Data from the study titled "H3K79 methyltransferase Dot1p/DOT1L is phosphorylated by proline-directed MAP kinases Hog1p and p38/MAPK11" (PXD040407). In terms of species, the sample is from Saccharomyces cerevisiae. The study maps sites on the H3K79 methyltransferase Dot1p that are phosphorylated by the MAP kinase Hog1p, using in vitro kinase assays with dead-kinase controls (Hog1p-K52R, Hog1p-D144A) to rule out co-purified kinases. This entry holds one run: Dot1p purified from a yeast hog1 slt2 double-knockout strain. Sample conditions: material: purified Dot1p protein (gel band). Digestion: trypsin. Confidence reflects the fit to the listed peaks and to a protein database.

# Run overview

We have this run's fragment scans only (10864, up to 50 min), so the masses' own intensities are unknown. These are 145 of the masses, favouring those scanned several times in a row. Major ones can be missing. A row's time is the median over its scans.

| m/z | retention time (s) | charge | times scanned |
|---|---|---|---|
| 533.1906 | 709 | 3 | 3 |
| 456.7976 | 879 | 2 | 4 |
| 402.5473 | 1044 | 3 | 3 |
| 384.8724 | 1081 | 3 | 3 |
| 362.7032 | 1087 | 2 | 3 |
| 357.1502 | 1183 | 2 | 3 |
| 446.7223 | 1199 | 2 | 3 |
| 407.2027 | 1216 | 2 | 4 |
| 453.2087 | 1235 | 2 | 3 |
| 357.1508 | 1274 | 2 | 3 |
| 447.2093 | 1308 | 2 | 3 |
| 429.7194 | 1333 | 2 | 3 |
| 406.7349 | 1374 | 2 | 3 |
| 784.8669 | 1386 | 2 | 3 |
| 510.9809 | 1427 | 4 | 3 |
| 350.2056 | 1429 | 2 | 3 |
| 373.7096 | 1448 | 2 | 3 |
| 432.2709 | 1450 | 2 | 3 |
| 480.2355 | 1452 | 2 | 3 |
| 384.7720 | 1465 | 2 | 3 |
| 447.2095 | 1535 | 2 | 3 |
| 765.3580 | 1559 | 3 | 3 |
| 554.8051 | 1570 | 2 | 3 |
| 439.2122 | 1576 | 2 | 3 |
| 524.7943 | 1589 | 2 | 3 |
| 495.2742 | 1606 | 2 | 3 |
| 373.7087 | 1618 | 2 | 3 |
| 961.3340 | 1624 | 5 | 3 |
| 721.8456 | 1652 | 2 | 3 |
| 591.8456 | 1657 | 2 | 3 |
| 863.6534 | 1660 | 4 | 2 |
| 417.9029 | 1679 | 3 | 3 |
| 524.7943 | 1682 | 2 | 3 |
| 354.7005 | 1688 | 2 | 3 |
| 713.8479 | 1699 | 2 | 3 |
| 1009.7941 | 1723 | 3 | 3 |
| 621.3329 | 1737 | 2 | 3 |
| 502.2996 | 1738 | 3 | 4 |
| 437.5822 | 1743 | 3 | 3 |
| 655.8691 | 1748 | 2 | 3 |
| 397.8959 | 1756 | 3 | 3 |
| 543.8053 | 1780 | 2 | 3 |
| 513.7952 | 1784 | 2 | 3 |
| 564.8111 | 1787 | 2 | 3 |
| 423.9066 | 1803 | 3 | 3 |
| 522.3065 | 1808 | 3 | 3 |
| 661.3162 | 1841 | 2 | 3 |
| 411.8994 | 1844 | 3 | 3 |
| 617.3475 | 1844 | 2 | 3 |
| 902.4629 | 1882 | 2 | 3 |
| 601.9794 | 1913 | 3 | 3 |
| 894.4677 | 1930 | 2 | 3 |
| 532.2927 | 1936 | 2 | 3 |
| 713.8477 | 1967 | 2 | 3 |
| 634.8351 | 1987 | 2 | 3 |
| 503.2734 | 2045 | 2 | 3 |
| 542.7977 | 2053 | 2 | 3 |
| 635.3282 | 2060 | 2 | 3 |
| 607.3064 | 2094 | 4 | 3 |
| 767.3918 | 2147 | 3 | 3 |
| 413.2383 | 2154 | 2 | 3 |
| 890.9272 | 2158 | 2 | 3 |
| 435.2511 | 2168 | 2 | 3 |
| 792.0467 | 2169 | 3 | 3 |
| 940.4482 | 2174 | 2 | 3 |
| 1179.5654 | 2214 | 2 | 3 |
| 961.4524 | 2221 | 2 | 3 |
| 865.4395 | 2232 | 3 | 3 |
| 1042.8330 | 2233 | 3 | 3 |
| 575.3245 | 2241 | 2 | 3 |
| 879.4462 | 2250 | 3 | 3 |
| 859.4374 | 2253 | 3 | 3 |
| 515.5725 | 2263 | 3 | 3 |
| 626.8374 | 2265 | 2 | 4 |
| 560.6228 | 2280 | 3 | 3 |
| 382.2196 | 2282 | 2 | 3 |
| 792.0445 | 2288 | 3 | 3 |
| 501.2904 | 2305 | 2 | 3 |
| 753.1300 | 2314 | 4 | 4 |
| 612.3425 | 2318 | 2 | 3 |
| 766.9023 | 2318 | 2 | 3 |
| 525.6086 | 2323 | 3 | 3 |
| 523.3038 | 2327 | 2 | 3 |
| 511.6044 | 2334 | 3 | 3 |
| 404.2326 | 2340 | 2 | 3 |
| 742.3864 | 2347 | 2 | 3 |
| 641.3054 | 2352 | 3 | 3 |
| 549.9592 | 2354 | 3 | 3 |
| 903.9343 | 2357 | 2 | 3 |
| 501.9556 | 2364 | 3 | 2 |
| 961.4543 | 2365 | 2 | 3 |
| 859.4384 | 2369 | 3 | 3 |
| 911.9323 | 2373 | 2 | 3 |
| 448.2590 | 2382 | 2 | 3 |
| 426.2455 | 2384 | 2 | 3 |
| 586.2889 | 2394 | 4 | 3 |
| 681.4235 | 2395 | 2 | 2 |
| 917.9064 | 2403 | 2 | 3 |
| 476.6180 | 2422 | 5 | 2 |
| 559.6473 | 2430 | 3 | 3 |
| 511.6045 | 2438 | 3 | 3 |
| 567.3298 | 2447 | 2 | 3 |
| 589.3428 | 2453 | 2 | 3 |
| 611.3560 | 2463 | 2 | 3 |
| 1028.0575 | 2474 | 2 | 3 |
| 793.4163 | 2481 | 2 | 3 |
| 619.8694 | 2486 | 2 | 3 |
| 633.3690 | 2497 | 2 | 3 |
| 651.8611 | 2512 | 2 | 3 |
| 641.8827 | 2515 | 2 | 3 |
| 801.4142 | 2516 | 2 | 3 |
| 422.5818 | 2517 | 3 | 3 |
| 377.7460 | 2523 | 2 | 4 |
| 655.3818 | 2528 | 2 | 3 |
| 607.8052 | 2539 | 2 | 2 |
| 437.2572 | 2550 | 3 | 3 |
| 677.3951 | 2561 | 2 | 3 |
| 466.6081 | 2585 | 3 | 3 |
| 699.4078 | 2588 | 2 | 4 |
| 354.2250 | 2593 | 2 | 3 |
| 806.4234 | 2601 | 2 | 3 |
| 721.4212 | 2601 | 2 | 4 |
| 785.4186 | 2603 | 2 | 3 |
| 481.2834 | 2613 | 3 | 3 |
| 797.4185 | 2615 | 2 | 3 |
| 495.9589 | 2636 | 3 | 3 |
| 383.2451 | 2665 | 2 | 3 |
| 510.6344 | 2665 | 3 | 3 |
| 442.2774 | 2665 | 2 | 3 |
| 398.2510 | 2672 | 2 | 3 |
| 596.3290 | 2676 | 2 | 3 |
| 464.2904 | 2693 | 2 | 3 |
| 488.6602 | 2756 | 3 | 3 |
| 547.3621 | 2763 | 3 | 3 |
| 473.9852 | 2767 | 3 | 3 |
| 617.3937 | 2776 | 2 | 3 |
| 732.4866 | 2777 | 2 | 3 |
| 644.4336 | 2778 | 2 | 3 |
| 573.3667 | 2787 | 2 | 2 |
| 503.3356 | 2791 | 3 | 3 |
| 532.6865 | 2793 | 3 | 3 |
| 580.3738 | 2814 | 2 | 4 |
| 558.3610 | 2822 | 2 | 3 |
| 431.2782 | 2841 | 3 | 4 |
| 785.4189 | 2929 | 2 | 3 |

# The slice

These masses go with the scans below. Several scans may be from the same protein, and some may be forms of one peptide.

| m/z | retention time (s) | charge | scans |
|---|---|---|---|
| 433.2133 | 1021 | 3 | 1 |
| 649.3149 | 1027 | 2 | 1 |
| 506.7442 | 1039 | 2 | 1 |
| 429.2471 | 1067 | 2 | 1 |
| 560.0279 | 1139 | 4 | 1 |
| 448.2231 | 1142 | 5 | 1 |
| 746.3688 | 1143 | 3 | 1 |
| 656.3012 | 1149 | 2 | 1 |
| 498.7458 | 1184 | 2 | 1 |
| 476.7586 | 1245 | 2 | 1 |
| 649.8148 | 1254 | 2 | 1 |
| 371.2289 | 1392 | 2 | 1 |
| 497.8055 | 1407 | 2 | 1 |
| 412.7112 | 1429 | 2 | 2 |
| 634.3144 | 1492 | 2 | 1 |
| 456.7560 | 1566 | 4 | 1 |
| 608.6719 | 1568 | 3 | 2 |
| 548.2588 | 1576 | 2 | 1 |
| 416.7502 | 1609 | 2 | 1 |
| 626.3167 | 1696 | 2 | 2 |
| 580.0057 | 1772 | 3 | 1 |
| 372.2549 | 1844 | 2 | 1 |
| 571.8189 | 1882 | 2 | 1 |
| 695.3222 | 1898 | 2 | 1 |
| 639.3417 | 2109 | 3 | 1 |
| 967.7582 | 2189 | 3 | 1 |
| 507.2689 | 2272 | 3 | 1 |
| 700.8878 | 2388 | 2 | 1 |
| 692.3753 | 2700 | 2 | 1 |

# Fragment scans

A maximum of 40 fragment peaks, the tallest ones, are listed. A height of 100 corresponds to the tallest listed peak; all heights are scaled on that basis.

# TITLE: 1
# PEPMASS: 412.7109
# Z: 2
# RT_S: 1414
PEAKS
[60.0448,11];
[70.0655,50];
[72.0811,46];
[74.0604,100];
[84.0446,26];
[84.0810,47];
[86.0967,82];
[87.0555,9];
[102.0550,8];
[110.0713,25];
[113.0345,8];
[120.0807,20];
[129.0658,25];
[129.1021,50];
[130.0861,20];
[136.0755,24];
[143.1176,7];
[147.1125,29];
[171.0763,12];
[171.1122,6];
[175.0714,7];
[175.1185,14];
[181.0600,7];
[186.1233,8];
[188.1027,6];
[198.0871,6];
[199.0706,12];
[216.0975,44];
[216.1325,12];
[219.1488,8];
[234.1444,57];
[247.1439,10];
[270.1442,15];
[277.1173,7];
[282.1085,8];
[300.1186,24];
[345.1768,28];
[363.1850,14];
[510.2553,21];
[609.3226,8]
Fragment matches: 147.11 [y1+], 234.14 [y2+], 363.19 [y3+], 510.26 [y4+], 609.32 [y5+], 216.10 [b2+], 129.10 [y1-H2O+], 130.09 [y1-NH3+], 216.13 [y2-H2O+], 345.18 [y3-H2O+], 198.09 [b2-H2O+], 199.07 [b2-NH3+], 74.06 [a1+], 188.10 [a2+], 219.15 [internal VF-CO], 247.14 [internal VF], 277.12 [internal FE], 60.04 [imm. S], 72.08 [imm. V], 84.04 [imm. E-H2O], 84.08 [imm. K-NH3], 87.06 [imm. N], 102.06 [imm. E], 120.08 [imm. F]
Likeliest peptide: TNVFESK
Confidence in the match: 99%
Also possible: n/a
Protein: Ubiquitin ligase-binding protein BUL1 (BUL1, P48524)

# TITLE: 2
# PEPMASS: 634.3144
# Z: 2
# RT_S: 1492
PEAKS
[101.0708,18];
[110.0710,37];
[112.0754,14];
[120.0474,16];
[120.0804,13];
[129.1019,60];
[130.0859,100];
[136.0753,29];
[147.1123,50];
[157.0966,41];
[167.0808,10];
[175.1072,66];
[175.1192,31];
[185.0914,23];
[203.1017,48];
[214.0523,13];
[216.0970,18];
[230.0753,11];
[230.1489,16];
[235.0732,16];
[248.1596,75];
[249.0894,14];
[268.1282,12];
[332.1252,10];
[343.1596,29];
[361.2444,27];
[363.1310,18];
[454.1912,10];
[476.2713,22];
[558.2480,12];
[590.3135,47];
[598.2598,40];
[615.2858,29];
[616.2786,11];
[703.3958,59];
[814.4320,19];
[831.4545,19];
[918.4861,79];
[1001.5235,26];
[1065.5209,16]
Fragment matches: 147.11 [y1+], 248.16 [y2+], 361.24 [y3+], 476.27 [y4+], 590.31 [y5+], 703.40 [y6+], 831.45 [y7+], 918.49 [y8+], 1065.52 [y9+], 203.10 [b2+], 129.10 [y1-H2O+], 130.09 [y1-NH3+], 230.15 [y2-H2O+], 814.43 [y7-NH3+], 1001.52 [y9-CH4SO+], 185.09 [b2-H2O+], 332.13 [b3-H2O+], 175.11 [a2+], 216.10 [internal SQ], 230.08 [internal ND], 235.07 [internal M[Oxidation]S], 249.09 [internal TM[Oxidation]], 343.16 [internal LND], 363.13 [internal M[Oxidation]SQ], 101.07 [imm. Q]
Likeliest peptide: TTM[Oxidation]SQLNDITK
Confidence in the match: 99%
Also possible: n/a
Protein: Ubiquitin ligase-binding protein BUL1 (BUL1, P48524)

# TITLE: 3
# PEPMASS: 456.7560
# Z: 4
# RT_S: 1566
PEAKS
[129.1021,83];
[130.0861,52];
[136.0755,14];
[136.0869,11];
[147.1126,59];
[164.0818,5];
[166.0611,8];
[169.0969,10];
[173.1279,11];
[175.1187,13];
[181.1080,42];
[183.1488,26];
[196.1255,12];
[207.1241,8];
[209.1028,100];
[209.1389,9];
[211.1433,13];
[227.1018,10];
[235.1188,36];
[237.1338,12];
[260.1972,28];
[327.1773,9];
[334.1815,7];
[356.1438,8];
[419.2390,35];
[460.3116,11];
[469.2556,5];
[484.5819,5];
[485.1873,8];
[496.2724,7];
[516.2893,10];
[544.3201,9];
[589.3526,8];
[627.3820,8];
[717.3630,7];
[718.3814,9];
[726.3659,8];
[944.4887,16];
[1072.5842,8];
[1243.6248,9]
Fragment matches: 147.11 [y1+], 260.20 [y2+], 460.31 [y4+], 589.35 [y5+], 944.49 [y8+], 1072.58 [y9+], 469.26 [y12+++], 209.10 [b2+], 419.24 [b4+], 516.29 [b5+], 327.18 [b6++], 726.37 [b13++], 484.58 [b13+++], 129.10 [y1-H2O+], 130.09 [y1-NH3+], 717.36 [b13-H2O++], 181.11 [a2+], 169.10 [internal AP], 183.15 [internal PI-CO], 207.12 [internal PH-CO], 209.14 [internal HV-CO], 211.14 [internal PI], 227.10 [internal PE], 235.12 [internal PH], 237.13 [internal HV], 356.14 [internal PEE], 485.19 [internal PEEE], 544.32 [internal PIPHV]
Likeliest peptide: HAPIPHVKPEEESILK
Confidence in the match: 99%
Also possible: n/a
Protein: Ubiquitin ligase-binding protein BUL1 (BUL1, P48524)

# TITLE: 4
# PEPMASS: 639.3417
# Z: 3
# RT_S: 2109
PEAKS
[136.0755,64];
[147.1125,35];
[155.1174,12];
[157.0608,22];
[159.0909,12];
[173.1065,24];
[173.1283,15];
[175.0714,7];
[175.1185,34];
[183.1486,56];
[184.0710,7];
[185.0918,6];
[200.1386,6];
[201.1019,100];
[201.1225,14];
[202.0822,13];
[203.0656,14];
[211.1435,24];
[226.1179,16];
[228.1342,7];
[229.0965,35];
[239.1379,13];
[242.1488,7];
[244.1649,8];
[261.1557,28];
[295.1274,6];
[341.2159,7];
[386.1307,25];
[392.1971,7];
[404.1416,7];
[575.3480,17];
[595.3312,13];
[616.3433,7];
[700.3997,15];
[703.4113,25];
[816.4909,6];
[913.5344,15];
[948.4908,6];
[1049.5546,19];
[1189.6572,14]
Fragment matches: 147.11 [y1+], 261.16 [y2+], 392.20 [y3+], 948.49 [y8+], 1189.66 [y10+], 595.33 [y10++], 700.40 [y12++], 203.07 [b2+], 404.14 [b4+], 386.13 [b4-H2O+], 175.07 [a2+]
Likeliest peptide: SDNSIPIKLNSELLMNK
Confidence in the match: 99%
Also possible: n/a
Protein: Ubiquitin ligase-binding protein BUL1 (BUL1, P48524)

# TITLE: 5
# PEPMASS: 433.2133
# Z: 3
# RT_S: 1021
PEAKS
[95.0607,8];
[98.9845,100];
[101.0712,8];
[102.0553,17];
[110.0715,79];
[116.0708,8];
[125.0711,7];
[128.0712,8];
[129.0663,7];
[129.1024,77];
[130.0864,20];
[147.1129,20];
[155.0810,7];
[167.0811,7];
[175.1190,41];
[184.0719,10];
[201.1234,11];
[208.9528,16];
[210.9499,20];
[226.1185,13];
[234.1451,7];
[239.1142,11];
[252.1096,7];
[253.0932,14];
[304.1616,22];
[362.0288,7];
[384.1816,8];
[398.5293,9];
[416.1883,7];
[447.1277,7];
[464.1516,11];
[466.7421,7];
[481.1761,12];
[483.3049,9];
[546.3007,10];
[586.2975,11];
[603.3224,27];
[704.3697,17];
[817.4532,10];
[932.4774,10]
Fragment matches: 175.12 [y1+], 304.16 [y2+], 546.30 [y4+], 603.32 [y5+], 704.37 [y6+], 817.45 [y7+], 932.48 [y8+], 466.74 [y8++], 481.18 [b4+], 586.30 [y5-NH3+], 464.15 [b4-NH3+], 102.06 [imm. E], 110.07 [imm. H]
Likeliest peptide: NNHDLTGNKER
Confidence in the match: 99%
Also possible: n/a
Protein: Ubiquitin ligase-binding protein BUL1 (BUL1, P48524)

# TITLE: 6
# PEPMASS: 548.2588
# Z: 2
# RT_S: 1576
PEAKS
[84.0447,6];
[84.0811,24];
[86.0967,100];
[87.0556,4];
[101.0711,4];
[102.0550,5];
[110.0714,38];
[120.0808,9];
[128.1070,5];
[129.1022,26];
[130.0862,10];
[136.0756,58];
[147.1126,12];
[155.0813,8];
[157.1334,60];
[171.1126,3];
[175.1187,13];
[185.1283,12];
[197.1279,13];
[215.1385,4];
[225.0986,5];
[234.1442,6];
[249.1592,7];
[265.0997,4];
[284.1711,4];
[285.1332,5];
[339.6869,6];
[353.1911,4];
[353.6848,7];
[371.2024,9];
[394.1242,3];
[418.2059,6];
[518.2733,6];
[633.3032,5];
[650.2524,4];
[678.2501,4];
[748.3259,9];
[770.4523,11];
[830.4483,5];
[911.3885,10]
Fragment matches: 147.11 [y1+], 234.14 [y2+], 371.20 [y3+], 518.27 [y4+], 633.30 [y5+], 748.33 [y6+], 911.39 [y7+], 185.13 [b2+], 129.10 [y1-H2O+], 130.09 [y1-NH3+], 353.19 [y3-H2O+], 157.13 [a2+], 225.10 [internal HS], 285.13 [internal FH], 394.12 [internal YDD], 84.08 [imm. K-NH3], 86.10 [imm. L/I], 110.07 [imm. H], 120.08 [imm. F], 136.08 [imm. Y]
Likeliest peptide: ALYDDFHSK
Confidence in the match: 99%
Also possible: n/a
Protein: Ubiquitin ligase-binding protein BUL1 (BUL1, P48524)

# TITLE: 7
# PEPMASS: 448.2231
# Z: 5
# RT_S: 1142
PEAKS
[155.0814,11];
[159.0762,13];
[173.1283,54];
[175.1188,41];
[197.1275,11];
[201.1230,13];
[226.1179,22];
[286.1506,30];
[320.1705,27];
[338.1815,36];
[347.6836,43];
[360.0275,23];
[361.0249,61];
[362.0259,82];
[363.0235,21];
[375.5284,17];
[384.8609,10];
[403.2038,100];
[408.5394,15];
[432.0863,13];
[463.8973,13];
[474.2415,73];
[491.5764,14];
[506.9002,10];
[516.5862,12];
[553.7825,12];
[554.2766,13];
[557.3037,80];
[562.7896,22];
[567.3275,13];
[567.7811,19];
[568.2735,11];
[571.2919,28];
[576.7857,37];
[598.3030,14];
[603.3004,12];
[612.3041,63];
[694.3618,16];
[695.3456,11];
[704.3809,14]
Fragment matches: 175.12 [y1+], 403.20 [y4+], 474.24 [y5+], 571.29 [y6+], 286.15 [y6++], 567.33 [b5+], 704.38 [b6+], 576.79 [b10++], 384.86 [b10+++], 612.30 [b11++], 408.54 [b11+++], 567.78 [b10-H2O++], 568.27 [b10-NH3++], 603.30 [b11-H2O++], 695.35 [b13-H2O++], 159.08 [internal TG], 226.12 [internal PAG]
Likeliest peptide: RPELAHSHSHAPSTGTPAGGNR
Confidence in the match: 90%
Also possible: n/a
Protein: Ubiquitin ligase-binding protein BUL1 (BUL1, P48524)

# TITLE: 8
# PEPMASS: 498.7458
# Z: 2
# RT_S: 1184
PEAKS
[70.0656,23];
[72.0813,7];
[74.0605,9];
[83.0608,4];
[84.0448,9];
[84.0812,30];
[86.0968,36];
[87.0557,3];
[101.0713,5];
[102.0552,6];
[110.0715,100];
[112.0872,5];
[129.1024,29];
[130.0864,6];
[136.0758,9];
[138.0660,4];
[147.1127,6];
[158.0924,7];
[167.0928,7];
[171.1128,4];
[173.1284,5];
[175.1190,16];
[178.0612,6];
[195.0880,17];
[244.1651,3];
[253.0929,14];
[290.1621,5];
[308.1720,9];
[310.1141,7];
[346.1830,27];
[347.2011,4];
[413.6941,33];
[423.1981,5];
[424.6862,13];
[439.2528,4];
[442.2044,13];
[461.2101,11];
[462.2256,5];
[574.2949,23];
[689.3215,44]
Fragment matches: 175.12 [y1+], 346.18 [y3+], 461.21 [y4+], 574.29 [y5+], 689.32 [y6+], 413.69 [y7++], 442.20 [y8++], 171.11 [b2+], 308.17 [b3+], 423.20 [b4+], 158.09 [y1-NH3+], 290.16 [b3-H2O+], 167.09 [internal GH-CO], 195.09 [internal GH], 253.09 [internal HD], 310.11 [internal GHD], 86.10 [imm. L/I], 87.06 [imm. N], 110.07 [imm. H], 112.09 [imm. R-NH3]
Likeliest peptide: LGHDLDNGR
Confidence in the match: 99%
Also possible: n/a
Protein: Ubiquitin ligase-binding protein BUL1 (BUL1, P48524)

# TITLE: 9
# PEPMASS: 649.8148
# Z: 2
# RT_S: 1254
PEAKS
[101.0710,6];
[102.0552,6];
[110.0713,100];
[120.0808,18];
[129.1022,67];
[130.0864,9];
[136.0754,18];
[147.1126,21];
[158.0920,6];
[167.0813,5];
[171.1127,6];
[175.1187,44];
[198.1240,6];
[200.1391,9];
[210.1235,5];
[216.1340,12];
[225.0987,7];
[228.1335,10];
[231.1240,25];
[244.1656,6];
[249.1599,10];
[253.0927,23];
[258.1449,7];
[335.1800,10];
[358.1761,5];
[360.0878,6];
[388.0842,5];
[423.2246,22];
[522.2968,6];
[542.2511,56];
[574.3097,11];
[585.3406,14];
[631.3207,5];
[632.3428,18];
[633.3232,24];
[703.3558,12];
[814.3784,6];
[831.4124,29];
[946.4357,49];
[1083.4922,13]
Fragment matches: 175.12 [y1+], 574.31 [y4+], 703.36 [y5+], 831.41 [y6+], 946.44 [y7+], 1083.49 [y8+], 542.25 [y8++], 216.13 [b2+], 158.09 [y1-NH3+], 814.38 [y6-NH3+], 198.12 [b2-H2O+], 335.18 [b3-H2O+], 225.10 [internal HD-CO], 253.09 [internal HD], 101.07 [imm. Q], 102.06 [imm. E], 110.07 [imm. H]
Likeliest peptide: SKHDQENWVR
Confidence in the match: 99%
Also possible: n/a
Protein: Ubiquitin ligase-binding protein BUL1 (BUL1, P48524)

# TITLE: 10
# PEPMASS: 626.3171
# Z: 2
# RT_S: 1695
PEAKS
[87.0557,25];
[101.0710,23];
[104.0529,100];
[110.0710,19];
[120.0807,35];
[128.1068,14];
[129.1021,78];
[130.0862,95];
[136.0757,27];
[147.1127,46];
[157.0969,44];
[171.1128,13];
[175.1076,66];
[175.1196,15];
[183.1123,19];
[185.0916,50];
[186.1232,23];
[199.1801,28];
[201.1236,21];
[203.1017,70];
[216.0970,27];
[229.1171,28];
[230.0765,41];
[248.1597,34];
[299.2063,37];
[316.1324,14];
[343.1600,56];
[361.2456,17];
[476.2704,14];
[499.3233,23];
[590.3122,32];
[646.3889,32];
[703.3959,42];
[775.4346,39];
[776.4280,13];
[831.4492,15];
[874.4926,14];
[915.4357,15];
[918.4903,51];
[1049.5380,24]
Compared with scan 2, this peptide measures about 15.99 Da lighter. Shared peaks include that scan's y1+, y2+, y3+, y4+, y5+, y6+, y7+ and y8+. Moved by the same mass: scan 2's y9+ to 1049.54.
Fragment matches: 147.11 [y1+], 248.16 [y2+], 361.25 [y3+], 476.27 [y4+], 590.31 [y5+], 703.40 [y6+], 831.45 [y7+], 918.49 [y8+], 1049.54 [y9+], 203.10 [b2+], 129.10 [y1-H2O+], 130.09 [y1-NH3+], 185.09 [b2-H2O+], 316.13 [b3-H2O+], 175.11 [a2+], 201.12 [internal DI-CO], 216.10 [internal SQ], 229.12 [internal DI], 230.08 [internal ND], 343.16 [internal LND], 87.06 [imm. N], 101.07 [imm. Q], 104.05 [imm. M]
Likeliest peptide: TTMSQLNDITK
Confidence in the match: 99%
Also possible: n/a
Protein: Ubiquitin ligase-binding protein BUL1 (BUL1, P48524)

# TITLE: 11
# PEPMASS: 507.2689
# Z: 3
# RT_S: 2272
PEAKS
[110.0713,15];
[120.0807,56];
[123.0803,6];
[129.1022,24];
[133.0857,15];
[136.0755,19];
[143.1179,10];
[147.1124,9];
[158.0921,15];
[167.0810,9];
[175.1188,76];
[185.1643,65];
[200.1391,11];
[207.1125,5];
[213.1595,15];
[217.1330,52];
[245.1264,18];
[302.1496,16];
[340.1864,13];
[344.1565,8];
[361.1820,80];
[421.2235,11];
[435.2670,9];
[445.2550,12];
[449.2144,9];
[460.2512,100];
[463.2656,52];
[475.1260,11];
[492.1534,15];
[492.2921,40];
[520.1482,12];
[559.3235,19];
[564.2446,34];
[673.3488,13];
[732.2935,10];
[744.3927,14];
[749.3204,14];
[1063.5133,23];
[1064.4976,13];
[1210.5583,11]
Fragment matches: 175.12 [y1+], 361.18 [y3+], 460.25 [y4+], 559.32 [y5+], 744.39 [y7+], 1063.51 [y10+], 213.16 [b2+], 158.09 [y1-NH3+], 344.16 [y3-NH3+], 185.16 [a2+], 217.13 [internal PF-CO], 245.13 [internal PF], 302.15 [internal PFG], 449.21 [internal PFGF], 564.24 [internal PFGFD], 120.08 [imm. F]
Likeliest peptide: VIPFGFDANVVGER
Confidence in the match: 99%
Also possible: n/a
Protein: Ubiquitin ligase-binding protein BUL1 (BUL1, P48524)

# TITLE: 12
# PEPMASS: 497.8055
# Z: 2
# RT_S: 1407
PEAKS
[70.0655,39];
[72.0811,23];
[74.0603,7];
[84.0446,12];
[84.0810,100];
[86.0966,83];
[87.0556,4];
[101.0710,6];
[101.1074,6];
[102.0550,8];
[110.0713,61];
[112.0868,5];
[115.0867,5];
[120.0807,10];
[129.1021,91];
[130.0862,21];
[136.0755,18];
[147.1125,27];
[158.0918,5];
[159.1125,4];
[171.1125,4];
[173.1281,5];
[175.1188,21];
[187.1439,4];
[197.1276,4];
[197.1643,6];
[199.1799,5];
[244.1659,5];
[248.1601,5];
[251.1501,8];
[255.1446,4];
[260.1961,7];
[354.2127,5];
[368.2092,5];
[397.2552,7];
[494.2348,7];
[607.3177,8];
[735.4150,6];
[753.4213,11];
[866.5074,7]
Fragment matches: 147.11 [y1+], 260.20 [y2+], 397.26 [y3+], 753.42 [y6+], 866.51 [y7+], 735.42 [b6+], 368.21 [b6++], 129.10 [y1-H2O+], 130.09 [y1-NH3+], 101.11 [a1+], 494.23 [internal DQLH], 84.04 [imm. Q-NH3], 84.08 [imm. K-NH3], 86.10 [imm. L/I], 101.07 [imm. Q], 110.07 [imm. H]
Likeliest peptide: KLDQLHIK
Confidence in the match: 99%
Also possible: n/a
Protein: Ubiquitin ligase-binding protein BUL1 (BUL1, P48524)

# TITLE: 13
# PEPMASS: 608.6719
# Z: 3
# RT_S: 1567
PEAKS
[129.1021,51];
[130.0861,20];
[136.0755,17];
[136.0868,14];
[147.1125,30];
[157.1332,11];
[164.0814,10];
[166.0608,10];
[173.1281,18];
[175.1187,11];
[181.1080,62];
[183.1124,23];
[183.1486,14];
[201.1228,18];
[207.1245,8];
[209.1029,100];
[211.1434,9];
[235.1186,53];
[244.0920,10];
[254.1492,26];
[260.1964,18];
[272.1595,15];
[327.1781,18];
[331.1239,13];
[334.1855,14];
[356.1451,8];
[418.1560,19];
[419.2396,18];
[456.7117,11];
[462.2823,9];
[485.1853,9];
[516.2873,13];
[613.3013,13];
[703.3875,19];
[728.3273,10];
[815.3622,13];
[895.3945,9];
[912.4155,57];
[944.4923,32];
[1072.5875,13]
Same neutral mass as scan 3, in a different charge state and at about the same time. Recurring here: that scan's b2+, b4+, b5+, b6++, y1+, y2+, y8+ and y9+.
Fragment matches: 147.11 [y1+], 260.20 [y2+], 944.49 [y8+], 1072.59 [y9+], 703.39 [y12++], 209.10 [b2+], 419.24 [b4+], 516.29 [b5+], 327.18 [b6++], 129.10 [y1-H2O+], 130.09 [y1-NH3+], 181.11 [a2+], 173.13 [internal SI-CO], 183.11 [internal SI-H2O], 183.15 [internal PI-CO], 201.12 [internal SI], 207.12 [internal PH-CO], 211.14 [internal PI], 235.12 [internal PH], 334.19 [internal PHV], 356.15 [internal PEE], 462.28 [internal PHVK], 485.19 [internal PEEE]
Likeliest peptide: HAPIPHVKPEEESILK
Confidence in the match: 99%
Also possible: n/a
Protein: Ubiquitin ligase-binding protein BUL1 (BUL1, P48524)

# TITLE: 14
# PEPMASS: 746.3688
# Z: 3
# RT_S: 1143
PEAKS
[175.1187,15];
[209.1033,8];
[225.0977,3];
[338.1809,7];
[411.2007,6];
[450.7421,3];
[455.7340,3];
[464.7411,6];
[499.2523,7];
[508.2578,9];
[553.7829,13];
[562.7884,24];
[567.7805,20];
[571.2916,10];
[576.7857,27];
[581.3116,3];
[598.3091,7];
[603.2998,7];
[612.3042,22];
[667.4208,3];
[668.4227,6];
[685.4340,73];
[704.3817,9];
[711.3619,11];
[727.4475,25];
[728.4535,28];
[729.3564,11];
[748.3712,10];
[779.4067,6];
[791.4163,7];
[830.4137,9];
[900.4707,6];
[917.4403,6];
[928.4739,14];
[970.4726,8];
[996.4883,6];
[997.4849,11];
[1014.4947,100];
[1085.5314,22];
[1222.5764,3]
The same neutral mass as scan 7, at another charge and at about the same time. Recurring here: scan 7's b6+, b10++, b11++, y1+ and y6+.
Fragment matches: 175.12 [y1+], 571.29 [y6+], 729.36 [y8+], 830.41 [y9+], 917.44 [y10+], 1014.49 [y11+], 1085.53 [y12+], 704.38 [b6+], 791.42 [b7+], 928.47 [b8+], 464.74 [b8++], 508.26 [b9++], 576.79 [b10++], 612.30 [b11++], 996.49 [y11-H2O+], 455.73 [b8-H2O++], 997.48 [b9-H2O+], 499.25 [b9-H2O++], 567.78 [b10-H2O++], 603.30 [b11-H2O++], 209.10 [internal AH], 225.10 [internal HS]
Likeliest peptide: RPELAHSHSHAPSTGTPAGGNR
Confidence in the match: 99%
Also possible: n/a
Protein: Ubiquitin ligase-binding protein BUL1 (BUL1, P48524)

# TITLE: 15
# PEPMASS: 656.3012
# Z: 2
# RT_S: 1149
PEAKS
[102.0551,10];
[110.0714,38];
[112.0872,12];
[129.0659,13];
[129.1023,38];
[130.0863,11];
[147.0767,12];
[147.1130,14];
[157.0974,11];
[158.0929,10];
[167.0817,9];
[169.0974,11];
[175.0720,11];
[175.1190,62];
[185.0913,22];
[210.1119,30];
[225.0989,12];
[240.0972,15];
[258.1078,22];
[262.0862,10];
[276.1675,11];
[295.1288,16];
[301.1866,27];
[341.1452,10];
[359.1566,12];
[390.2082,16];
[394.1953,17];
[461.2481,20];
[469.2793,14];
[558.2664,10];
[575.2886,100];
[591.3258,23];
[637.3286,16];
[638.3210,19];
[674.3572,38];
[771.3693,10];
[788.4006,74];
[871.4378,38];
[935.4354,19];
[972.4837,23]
Fragment matches: 175.12 [y1+], 276.17 [y2+], 390.21 [y3+], 461.25 [y4+], 575.29 [y5+], 674.36 [y6+], 788.40 [y7+], 935.44 [y8+], 175.07 [b2+], 158.09 [y1-NH3+], 558.27 [y5-NH3+], 771.37 [y7-NH3+], 871.44 [y8-CH4SO+], 972.48 [y9-CH4SO+], 258.11 [b3-H2O+], 359.16 [b4-H2O+], 147.08 [a2+], 262.09 [internal M[Oxidation]N], 112.09 [imm. R-NH3]
Likeliest peptide: SSTTM[Oxidation]NVNANTR
Confidence in the match: 99%
Also possible: n/a
Protein: Ubiquitin ligase-binding protein BUL1 (BUL1, P48524)

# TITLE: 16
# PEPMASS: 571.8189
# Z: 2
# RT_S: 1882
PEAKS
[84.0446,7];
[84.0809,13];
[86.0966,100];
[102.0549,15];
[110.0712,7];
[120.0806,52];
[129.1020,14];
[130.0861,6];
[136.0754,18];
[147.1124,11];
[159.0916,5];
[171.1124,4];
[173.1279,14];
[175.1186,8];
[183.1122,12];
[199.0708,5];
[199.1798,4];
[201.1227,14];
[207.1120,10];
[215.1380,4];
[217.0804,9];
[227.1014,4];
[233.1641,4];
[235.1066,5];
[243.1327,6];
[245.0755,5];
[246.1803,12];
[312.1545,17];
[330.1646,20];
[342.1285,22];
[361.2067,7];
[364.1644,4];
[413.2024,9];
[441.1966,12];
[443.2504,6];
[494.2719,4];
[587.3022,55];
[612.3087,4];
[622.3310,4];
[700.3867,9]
Fragment matches: 147.11 [y1+], 246.18 [y2+], 361.21 [y3+], 587.30 [y5+], 700.39 [y6+], 201.12 [b2+], 330.16 [b3+], 443.25 [b4+], 129.10 [y1-H2O+], 130.09 [y1-NH3+], 183.11 [b2-H2O+], 312.15 [b3-H2O+], 173.13 [a2+], 199.07 [internal SE-H2O], 215.14 [internal EL-CO], 217.08 [internal SE], 227.10 [internal PE], 243.13 [internal EL], 245.08 [internal ED], 342.13 [internal PED], 441.20 [internal PEDV], 84.04 [imm. E-H2O], 84.08 [imm. K-NH3], 86.10 [imm. L/I], 102.05 [imm. E]
Likeliest peptide: LSELIPEDVK
Confidence in the match: 99%
Also possible: n/a
Protein: Ubiquitin ligase-binding protein BUL1 (BUL1, P48524)

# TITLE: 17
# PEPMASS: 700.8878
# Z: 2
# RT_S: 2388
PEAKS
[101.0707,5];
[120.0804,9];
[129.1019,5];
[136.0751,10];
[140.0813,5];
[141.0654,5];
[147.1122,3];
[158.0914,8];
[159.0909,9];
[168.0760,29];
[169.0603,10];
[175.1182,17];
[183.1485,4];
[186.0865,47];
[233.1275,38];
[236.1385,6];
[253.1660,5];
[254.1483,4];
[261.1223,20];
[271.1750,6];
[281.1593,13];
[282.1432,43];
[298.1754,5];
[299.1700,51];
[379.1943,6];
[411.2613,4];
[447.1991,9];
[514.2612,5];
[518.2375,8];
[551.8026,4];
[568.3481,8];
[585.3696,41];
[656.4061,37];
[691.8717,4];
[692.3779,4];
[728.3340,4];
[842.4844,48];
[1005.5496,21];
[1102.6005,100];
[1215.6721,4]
Fragment matches: 175.12 [y1+], 585.37 [y5+], 656.41 [y6+], 842.48 [y7+], 1005.55 [y8+], 1102.60 [y9+], 551.80 [y9++], 1215.67 [y10+], 186.09 [b2+], 299.17 [b3+], 568.35 [y5-NH3+], 168.08 [b2-H2O+], 169.06 [b2-NH3+], 281.16 [b3-H2O+], 282.14 [b3-NH3+], 379.19 [b4-NH3+], 728.33 [b6-NH3+], 101.07 [a1+], 158.09 [a2+], 271.18 [a3+], 692.38 [prec-NH3++], 233.13 [internal PY-CO], 261.12 [internal PY], 298.18 [internal PSL], 411.26 [internal PSLL], 447.20 [internal PYW], 518.24 [internal PYWA], 136.08 [imm. Y], 159.09 [imm. W]
Likeliest peptide: QGLPYWAPSLLR
Confidence in the match: 99%
Also possible: n/a
Protein: Ubiquitin ligase-binding protein BUL1 (BUL1, P48524)

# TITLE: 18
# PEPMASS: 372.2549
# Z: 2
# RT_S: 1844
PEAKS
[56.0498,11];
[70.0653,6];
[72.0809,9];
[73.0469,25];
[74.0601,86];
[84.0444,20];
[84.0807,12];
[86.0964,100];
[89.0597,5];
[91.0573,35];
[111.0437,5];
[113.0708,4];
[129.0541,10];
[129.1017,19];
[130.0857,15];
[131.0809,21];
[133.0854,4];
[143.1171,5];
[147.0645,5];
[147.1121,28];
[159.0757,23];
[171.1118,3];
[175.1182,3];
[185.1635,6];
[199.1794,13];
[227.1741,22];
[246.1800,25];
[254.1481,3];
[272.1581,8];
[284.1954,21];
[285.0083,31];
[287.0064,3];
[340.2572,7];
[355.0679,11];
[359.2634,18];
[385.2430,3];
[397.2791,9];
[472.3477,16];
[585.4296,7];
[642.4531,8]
Fragment matches: 147.11 [y1+], 246.18 [y2+], 359.26 [y3+], 472.35 [y4+], 585.43 [y5+], 642.45 [y6+], 159.08 [b2+], 272.16 [b3+], 385.24 [b4+], 129.10 [y1-H2O+], 130.09 [y1-NH3+], 254.15 [b3-H2O+], 74.06 [a1+], 131.08 [a2+], 143.12 [internal GL-CO], 171.11 [internal GL], 199.18 [internal LI-CO], 227.17 [internal LI], 284.20 [internal GLI], 340.26 [internal LIL], 397.28 [internal GLIL], 72.08 [imm. V], 84.08 [imm. K-NH3], 86.10 [imm. L/I]
Likeliest peptide: TGLILVK
Confidence in the match: 99%
Also possible: n/a
Protein: Ubiquitin ligase-binding protein BUL1 (BUL1, P48524)

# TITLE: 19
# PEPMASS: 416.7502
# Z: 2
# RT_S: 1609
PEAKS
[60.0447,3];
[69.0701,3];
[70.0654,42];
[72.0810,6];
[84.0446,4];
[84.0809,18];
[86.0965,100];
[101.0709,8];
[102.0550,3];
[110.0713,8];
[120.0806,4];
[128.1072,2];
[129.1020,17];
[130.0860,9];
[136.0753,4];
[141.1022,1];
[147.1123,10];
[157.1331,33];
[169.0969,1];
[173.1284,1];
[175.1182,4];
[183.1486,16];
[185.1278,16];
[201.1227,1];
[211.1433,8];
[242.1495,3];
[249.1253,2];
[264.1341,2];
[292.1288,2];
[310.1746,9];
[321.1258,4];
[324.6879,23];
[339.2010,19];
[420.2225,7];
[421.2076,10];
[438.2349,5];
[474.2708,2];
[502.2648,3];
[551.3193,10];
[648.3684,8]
Fragment matches: 147.11 [y1+], 310.17 [y2+], 438.23 [y3+], 551.32 [y4+], 648.37 [y5+], 324.69 [y5++], 185.13 [b2+], 129.10 [y1-H2O+], 130.09 [y1-NH3+], 420.22 [y3-H2O+], 421.21 [y3-NH3+], 157.13 [a2+], 141.10 [internal AP-CO], 169.10 [internal AP], 183.15 [internal PL-CO], 211.14 [internal PL], 242.15 [internal LQ], 264.13 [internal QY-CO], 292.13 [internal QY], 339.20 [internal PLQ], 502.26 [internal PLQY], 70.07 [imm. P], 84.04 [imm. Q-NH3], 84.08 [imm. K-NH3], 86.10 [imm. L/I], 101.07 [imm. Q], 136.08 [imm. Y]
Likeliest peptide: IAPLQYK
Confidence in the match: 99%
Also possible: n/a
Protein: Ubiquitin ligase-binding protein BUL1 (BUL1, P48524)

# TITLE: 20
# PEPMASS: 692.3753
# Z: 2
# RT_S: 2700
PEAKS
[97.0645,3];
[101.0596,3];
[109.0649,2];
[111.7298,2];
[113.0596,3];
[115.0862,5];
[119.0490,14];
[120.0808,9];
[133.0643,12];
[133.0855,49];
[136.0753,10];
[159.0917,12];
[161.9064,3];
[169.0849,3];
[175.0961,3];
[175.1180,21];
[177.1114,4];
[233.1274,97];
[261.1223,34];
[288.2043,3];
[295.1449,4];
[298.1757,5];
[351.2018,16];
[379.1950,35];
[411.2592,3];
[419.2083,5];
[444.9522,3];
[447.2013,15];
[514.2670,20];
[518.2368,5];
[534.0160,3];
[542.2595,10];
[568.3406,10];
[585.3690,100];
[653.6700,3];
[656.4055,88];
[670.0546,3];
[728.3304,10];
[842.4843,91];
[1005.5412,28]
Relative to scan 17, this peptide measures about 17.02 Da lighter. The peaks in common include scan 17's y1+, y5+, y6+, y7+ and y8+.
Fragment matches: 175.12 [y1+], 288.20 [y2+], 585.37 [y5+], 656.41 [y6+], 842.48 [y7+], 1005.54 [y8+], 379.20 [b4+], 542.26 [b5+], 728.33 [b6+], 568.34 [y5-NH3+], 351.20 [a4+], 514.27 [a5+], 233.13 [internal PY-CO], 261.12 [internal PY], 298.18 [internal PSL], 411.26 [internal PSLL], 447.20 [internal PYW], 518.24 [internal PYWA], 136.08 [imm. Y], 159.09 [imm. W]
Likeliest peptide: [Gln->pyro-Glu]-QGLPYWAPSLLR
Confidence in the match: 98%
Also possible: n/a
Protein: Ubiquitin ligase-binding protein BUL1 (BUL1, P48524)

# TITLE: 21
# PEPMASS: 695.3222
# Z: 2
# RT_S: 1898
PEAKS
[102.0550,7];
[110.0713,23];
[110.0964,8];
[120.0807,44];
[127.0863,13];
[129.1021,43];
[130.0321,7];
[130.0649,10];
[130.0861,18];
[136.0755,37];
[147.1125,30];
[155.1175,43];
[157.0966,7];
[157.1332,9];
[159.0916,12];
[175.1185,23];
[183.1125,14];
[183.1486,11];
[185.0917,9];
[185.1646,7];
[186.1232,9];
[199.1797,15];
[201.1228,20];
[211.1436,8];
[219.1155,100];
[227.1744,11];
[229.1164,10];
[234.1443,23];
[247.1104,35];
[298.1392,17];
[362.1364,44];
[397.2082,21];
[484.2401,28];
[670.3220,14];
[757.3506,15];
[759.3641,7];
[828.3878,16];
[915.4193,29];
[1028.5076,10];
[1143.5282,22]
Fragment matches: 147.11 [y1+], 234.14 [y2+], 397.21 [y3+], 484.24 [y4+], 670.32 [y5+], 757.35 [y6+], 828.39 [y7+], 915.42 [y8+], 1028.51 [y9+], 1143.53 [y10+], 247.11 [b2+], 362.14 [b3+], 129.10 [y1-H2O+], 130.09 [y1-NH3+], 183.11 [b2-CH4SO+], 298.14 [b3-CH4SO+], 219.12 [a2+], 201.12 [internal LS], 229.12 [internal DL], 136.08 [imm. Y], 159.09 [imm. W]
Likeliest peptide: M[Oxidation]VDLSASWSYSK
Confidence in the match: 99%
Also possible: n/a
Protein: Ubiquitin ligase-binding protein BUL1 (BUL1, P48524)

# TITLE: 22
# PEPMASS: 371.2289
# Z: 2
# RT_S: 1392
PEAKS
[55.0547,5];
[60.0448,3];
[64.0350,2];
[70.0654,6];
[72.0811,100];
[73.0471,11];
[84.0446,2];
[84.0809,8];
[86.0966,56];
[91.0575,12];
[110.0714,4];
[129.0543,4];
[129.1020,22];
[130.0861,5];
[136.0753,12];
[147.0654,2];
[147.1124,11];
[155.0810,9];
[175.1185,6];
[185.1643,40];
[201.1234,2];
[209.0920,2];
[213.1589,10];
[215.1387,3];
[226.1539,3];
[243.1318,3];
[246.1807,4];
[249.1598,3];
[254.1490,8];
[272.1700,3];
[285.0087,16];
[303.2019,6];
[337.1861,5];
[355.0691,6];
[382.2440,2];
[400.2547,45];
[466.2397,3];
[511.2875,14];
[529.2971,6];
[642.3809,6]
Fragment matches: 147.11 [y1+], 246.18 [y2+], 303.20 [y3+], 400.25 [y4+], 529.30 [y5+], 642.38 [y6+], 213.16 [b2+], 129.10 [y1-H2O+], 130.09 [y1-NH3+], 382.24 [y4-H2O+], 511.29 [y5-H2O+], 185.16 [a2+], 155.08 [internal PG], 215.14 [internal LE-CO], 243.13 [internal LE], 254.15 [internal PGV], 70.07 [imm. P], 72.08 [imm. V], 84.04 [imm. E-H2O], 84.08 [imm. K-NH3], 86.10 [imm. L/I]
Likeliest peptide: VLEPGVK
Confidence in the match: 99%
Also possible: n/a
Protein: Ubiquitin ligase-binding protein BUL1 (BUL1, P48524)

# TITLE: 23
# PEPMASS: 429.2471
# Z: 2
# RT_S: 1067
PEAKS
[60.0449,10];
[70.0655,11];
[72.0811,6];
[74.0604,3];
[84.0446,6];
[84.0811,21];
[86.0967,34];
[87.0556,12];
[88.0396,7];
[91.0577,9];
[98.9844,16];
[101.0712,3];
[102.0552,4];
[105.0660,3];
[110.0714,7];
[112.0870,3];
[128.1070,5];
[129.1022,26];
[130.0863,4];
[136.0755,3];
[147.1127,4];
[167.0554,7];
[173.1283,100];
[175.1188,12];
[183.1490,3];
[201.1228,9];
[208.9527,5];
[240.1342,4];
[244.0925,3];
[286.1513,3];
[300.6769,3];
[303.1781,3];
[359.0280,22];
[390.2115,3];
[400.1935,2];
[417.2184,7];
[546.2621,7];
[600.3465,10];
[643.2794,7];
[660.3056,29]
Fragment matches: 175.12 [y1+], 390.21 [y3+], 600.35 [y5+], 300.68 [y5++], 240.13 [b2-H2O+], 70.07 [imm. P], 74.06 [imm. T], 84.04 [imm. E-H2O], 84.08 [imm. K-NH3], 86.10 [imm. L/I], 87.06 [imm. N], 102.06 [imm. E], 112.09 [imm. R-NH3]
Likeliest peptide: KEPITNR
Confidence in the match: 95%
Also possible: n/a
Protein: Ubiquitin ligase-binding protein BUL1 (BUL1, P48524)

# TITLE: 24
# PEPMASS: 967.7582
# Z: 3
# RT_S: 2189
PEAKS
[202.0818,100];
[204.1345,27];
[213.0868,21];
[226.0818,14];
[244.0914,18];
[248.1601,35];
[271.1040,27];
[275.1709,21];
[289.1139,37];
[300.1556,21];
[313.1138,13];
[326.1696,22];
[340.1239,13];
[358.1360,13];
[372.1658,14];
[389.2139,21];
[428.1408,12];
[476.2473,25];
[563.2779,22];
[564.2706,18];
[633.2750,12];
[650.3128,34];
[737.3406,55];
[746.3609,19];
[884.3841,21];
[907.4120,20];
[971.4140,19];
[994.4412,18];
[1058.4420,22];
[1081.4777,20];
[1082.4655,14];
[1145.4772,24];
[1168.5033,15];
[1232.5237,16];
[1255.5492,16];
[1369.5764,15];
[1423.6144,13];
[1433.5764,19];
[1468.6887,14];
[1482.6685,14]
Fragment matches: 204.13 [y2+], 275.17 [y3+], 389.21 [y4+], 476.25 [y5+], 563.28 [y6+], 650.31 [y7+], 737.34 [y8+], 884.38 [y9+], 971.41 [y10+], 1058.44 [y11+], 1145.48 [y12+], 1232.52 [y13+], 1433.58 [y15+], 202.08 [b2+], 289.11 [b3+], 1468.69 [b13+], 633.28 [y7-NH3+], 907.41 [y10-CH4SO+], 994.44 [y11-CH4SO+], 1081.48 [y12-CH4SO+], 1168.50 [y13-CH4SO+], 1482.67 [y16-CH4SO+], 271.10 [b3-H2O+], 358.14 [b4-H2O+], 1369.58 [b27-NH3++], 372.17 [internal FSH]
Likeliest peptide: SNSSSFLNFSHFLNSSSSSM[Oxidation]SSSSNAGK
Confidence in the match: 99%
Also possible: n/a
Protein: Ubiquitin ligase-binding protein BUL1 (BUL1, P48524)

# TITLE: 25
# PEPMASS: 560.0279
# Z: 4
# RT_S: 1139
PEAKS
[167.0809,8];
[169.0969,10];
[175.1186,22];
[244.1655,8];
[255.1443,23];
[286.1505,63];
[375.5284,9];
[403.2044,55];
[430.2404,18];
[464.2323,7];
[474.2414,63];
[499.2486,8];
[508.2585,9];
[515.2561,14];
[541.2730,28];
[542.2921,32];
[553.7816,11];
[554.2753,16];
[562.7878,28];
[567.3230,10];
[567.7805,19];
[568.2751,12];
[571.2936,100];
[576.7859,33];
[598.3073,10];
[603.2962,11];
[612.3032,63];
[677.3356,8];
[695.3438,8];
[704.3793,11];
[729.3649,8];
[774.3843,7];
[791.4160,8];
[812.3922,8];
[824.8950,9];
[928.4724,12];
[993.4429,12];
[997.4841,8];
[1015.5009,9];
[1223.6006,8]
The same neutral mass as scan 14, in a different charge state and at about the same time. Shared peaks include that scan's b7+, b8+, b9++, b10++, b11++, y1+, y6+ and y8+.
Fragment matches: 175.12 [y1+], 403.20 [y4+], 474.24 [y5+], 571.29 [y6+], 286.15 [y6++], 729.36 [y8+], 567.32 [b5+], 704.38 [b6+], 791.42 [b7+], 928.47 [b8+], 1015.50 [b9+], 508.26 [b9++], 576.79 [b10++], 1223.60 [b11+], 612.30 [b11++], 812.39 [y9-H2O+], 774.38 [b7-NH3+], 499.25 [b9-H2O++], 567.78 [b10-H2O++], 568.28 [b10-NH3++], 603.30 [b11-H2O++], 695.34 [b13-H2O++], 824.90 [b16-H2O++], 169.10 [internal AP]
Likeliest peptide: RPELAHSHSHAPSTGTPAGGNR
Confidence in the match: 99%
Also possible: n/a
Protein: Ubiquitin ligase-binding protein BUL1 (BUL1, P48524)

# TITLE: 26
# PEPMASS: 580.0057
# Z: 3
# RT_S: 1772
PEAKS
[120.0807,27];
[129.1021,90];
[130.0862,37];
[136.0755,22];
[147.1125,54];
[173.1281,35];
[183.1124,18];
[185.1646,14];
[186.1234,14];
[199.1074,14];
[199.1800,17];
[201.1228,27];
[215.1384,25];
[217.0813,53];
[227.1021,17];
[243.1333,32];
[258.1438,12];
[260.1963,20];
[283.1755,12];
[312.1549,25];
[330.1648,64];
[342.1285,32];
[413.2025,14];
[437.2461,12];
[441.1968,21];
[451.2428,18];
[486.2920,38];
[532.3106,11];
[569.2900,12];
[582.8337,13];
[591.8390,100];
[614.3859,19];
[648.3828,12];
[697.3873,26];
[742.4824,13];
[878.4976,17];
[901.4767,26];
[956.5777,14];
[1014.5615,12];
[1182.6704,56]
Relative to scan 16, the neutral mass is about 595.37 Da heavier. The peaks in common include scan 16's b2+, b3+ and y1+. Moved by the same mass: that scan's y3+ to 956.58 (y8+ here), y5+ to 1182.67 (y10+ here).
Fragment matches: 147.11 [y1+], 486.29 [y4+], 614.39 [y5+], 742.48 [y6+], 956.58 [y8+], 1182.67 [y10+], 591.84 [y10++], 648.38 [y11++], 201.12 [b2+], 330.16 [b3+], 129.10 [y1-H2O+], 130.09 [y1-NH3+], 258.14 [y2-H2O+], 582.83 [y10-H2O++], 183.11 [b2-H2O+], 312.15 [b3-H2O+], 173.13 [a2+], 199.11 [internal PE-CO], 215.14 [internal EL-CO], 217.08 [internal SE], 227.10 [internal PE], 243.13 [internal EL], 342.13 [internal PED], 441.20 [internal PEDV], 569.29 [internal PEDVK], 697.39 [internal PEDVKK]
Likeliest peptide: LSELIPEDVKKPLEK
Confidence in the match: 99%
Also possible: n/a
Protein: Ubiquitin ligase-binding protein BUL1 (BUL1, P48524)

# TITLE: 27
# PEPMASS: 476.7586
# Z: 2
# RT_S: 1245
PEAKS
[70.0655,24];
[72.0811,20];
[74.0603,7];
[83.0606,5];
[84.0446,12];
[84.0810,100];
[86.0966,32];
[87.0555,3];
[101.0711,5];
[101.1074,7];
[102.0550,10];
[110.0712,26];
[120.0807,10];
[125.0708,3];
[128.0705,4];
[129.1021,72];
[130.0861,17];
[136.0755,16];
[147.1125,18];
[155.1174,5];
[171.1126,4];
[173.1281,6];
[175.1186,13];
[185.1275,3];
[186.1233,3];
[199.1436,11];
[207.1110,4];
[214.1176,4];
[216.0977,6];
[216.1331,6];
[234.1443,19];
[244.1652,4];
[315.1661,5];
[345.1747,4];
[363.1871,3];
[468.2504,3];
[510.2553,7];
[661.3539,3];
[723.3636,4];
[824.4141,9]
Against scan 1, this peptide measures about 128.10 Da heavier. Shared peaks include scan 1's y1+, y2+, y3+ and y4+.
Fragment matches: 147.11 [y1+], 234.14 [y2+], 363.19 [y3+], 510.26 [y4+], 723.36 [y6+], 824.41 [y7+], 129.10 [y1-H2O+], 130.09 [y1-NH3+], 216.13 [y2-H2O+], 345.17 [y3-H2O+], 101.11 [a1+], 315.17 [internal TNV], 72.08 [imm. V], 74.06 [imm. T], 84.04 [imm. E-H2O], 84.08 [imm. K-NH3], 87.06 [imm. N], 102.06 [imm. E], 120.08 [imm. F]
Likeliest peptide: KTNVFESK
Confidence in the match: 99%
Also possible: n/a
Protein: Ubiquitin ligase-binding protein BUL1 (BUL1, P48524)

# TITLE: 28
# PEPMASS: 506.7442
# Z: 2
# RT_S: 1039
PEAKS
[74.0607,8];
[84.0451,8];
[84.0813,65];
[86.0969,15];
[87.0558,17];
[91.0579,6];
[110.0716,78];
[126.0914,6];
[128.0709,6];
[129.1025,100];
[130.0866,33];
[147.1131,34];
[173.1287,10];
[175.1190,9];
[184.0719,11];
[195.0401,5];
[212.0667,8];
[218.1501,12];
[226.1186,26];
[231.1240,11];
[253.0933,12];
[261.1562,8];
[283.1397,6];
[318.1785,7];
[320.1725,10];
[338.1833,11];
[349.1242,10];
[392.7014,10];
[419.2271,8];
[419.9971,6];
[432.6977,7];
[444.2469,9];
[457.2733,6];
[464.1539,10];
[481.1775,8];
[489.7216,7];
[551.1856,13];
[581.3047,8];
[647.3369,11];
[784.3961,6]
Against scan 5, this peptide measures about 285.14 Da lighter. Shared peaks include scan 5's b4+. Shifted by that mass: that scan's y4+ to 261.16 (y2+ here), y5+ to 318.18 (y3+ here), y6+ to 419.23 (y4+ here), y8+ to 647.34 (y6+ here).
Fragment matches: 147.11 [y1+], 261.16 [y2+], 318.18 [y3+], 419.23 [y4+], 647.34 [y6+], 784.40 [y7+], 392.70 [y7++], 481.18 [b4+], 129.10 [y1-H2O+], 130.09 [y1-NH3+], 212.07 [b2-NH3+], 349.12 [b3-NH3+], 464.15 [b4-NH3+], 87.06 [a1+], 253.09 [internal HD], 74.06 [imm. T], 84.08 [imm. K-NH3], 86.10 [imm. L/I], 110.07 [imm. H]
Likeliest peptide: NNHDLTGNK
Confidence in the match: 99%
Also possible: n/a
Protein: Ubiquitin ligase-binding protein BUL1 (BUL1, P48524)

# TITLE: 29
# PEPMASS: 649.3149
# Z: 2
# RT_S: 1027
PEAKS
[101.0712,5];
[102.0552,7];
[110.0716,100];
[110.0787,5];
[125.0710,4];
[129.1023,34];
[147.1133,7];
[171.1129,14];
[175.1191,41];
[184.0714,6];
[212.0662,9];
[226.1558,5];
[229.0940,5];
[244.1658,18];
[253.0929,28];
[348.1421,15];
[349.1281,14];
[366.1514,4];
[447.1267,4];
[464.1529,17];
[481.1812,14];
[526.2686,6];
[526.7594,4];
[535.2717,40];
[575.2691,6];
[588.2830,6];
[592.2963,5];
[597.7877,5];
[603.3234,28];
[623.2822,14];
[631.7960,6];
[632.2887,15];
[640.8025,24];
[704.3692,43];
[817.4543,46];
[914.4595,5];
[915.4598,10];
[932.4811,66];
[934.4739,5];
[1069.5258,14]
The same neutral mass as scan 5, in a different charge state and at about the same time. Shared peaks include that scan's b4+, y1+, y5+, y6+, y7+ and y8+.
Fragment matches: 175.12 [y1+], 603.32 [y5+], 704.37 [y6+], 817.45 [y7+], 932.48 [y8+], 1069.53 [y9+], 535.27 [y9++], 592.30 [y10++], 229.09 [b2+], 366.15 [b3+], 481.18 [b4+], 914.46 [y8-H2O+], 915.46 [y8-NH3+], 526.27 [y9-H2O++], 526.76 [y9-NH3++], 212.07 [b2-NH3+], 348.14 [b3-H2O+], 349.13 [b3-NH3+], 464.15 [b4-NH3+], 640.80 [prec-NH3++], 253.09 [internal HD], 102.06 [imm. E], 110.07 [imm. H]
Likeliest peptide: NNHDLTGNKER
Confidence in the match: 99%
Also possible: n/a
Protein: Ubiquitin ligase-binding protein BUL1 (BUL1, P48524)

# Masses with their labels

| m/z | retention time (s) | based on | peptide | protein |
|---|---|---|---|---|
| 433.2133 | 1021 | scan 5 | NNHDLTGNKER | BUL1 |
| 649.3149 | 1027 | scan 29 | NNHDLTGNKER | BUL1 |
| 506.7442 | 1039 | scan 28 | NNHDLTGNK | BUL1 |
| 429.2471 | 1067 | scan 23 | KEPITNR | BUL1 |
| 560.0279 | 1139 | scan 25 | RPELAHSHSHAPSTGTPAGGNR | BUL1 |
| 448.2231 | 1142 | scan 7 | RPELAHSHSHAPSTGTPAGGNR | BUL1 |
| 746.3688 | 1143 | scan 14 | RPELAHSHSHAPSTGTPAGGNR | BUL1 |
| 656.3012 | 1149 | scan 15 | SSTTM[Oxidation]NVNANTR | BUL1 |
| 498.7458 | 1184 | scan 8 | LGHDLDNGR | BUL1 |
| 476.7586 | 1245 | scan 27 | KTNVFESK | BUL1 |
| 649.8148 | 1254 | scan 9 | SKHDQENWVR | BUL1 |
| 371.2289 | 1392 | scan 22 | VLEPGVK | BUL1 |
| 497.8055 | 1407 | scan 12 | KLDQLHIK | BUL1 |
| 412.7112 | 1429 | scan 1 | TNVFESK | BUL1 |
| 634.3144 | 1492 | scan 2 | TTM[Oxidation]SQLNDITK | BUL1 |
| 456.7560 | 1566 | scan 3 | HAPIPHVKPEEESILK | BUL1 |
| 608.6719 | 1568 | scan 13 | HAPIPHVKPEEESILK | BUL1 |
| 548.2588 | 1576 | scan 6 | ALYDDFHSK | BUL1 |
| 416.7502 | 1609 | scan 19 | IAPLQYK | BUL1 |
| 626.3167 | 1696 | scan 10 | TTMSQLNDITK | BUL1 |
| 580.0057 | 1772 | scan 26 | LSELIPEDVKKPLEK | BUL1 |
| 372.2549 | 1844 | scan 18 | TGLILVK | BUL1 |
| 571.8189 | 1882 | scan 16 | LSELIPEDVK | BUL1 |
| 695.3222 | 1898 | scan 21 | M[Oxidation]VDLSASWSYSK | BUL1 |
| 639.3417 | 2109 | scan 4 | SDNSIPIKLNSELLMNK | BUL1 |
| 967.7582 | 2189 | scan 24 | SNSSSFLNFSHFLNSSSSSM[Oxidation]SSSSNAGK | BUL1 |
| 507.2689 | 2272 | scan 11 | VIPFGFDANVVGER | BUL1 |
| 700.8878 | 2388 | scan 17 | QGLPYWAPSLLR | BUL1 |
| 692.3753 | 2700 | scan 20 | [Gln->pyro-Glu]-QGLPYWAPSLLR | BUL1 |

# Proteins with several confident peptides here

- Scans 1, 2, 3, 4, 5, 6, 7, 8, 9, 10, 11, 12, 13, 14, 15, 16, 17, 18, 19, 20, 21, 22, 23, 24, 25, 26, 27, 28 and 29: 23 peptides of Ubiquitin ligase-binding protein BUL1 (BUL1, P48524). These scans cover residues 29-40, 79-100, 264-279, 332-343, 371-377, 483-507, 526-532, 558-565, 579-587, 617-662, 668-712, 747-763, 771-779 and 912-918 of its 976 residues.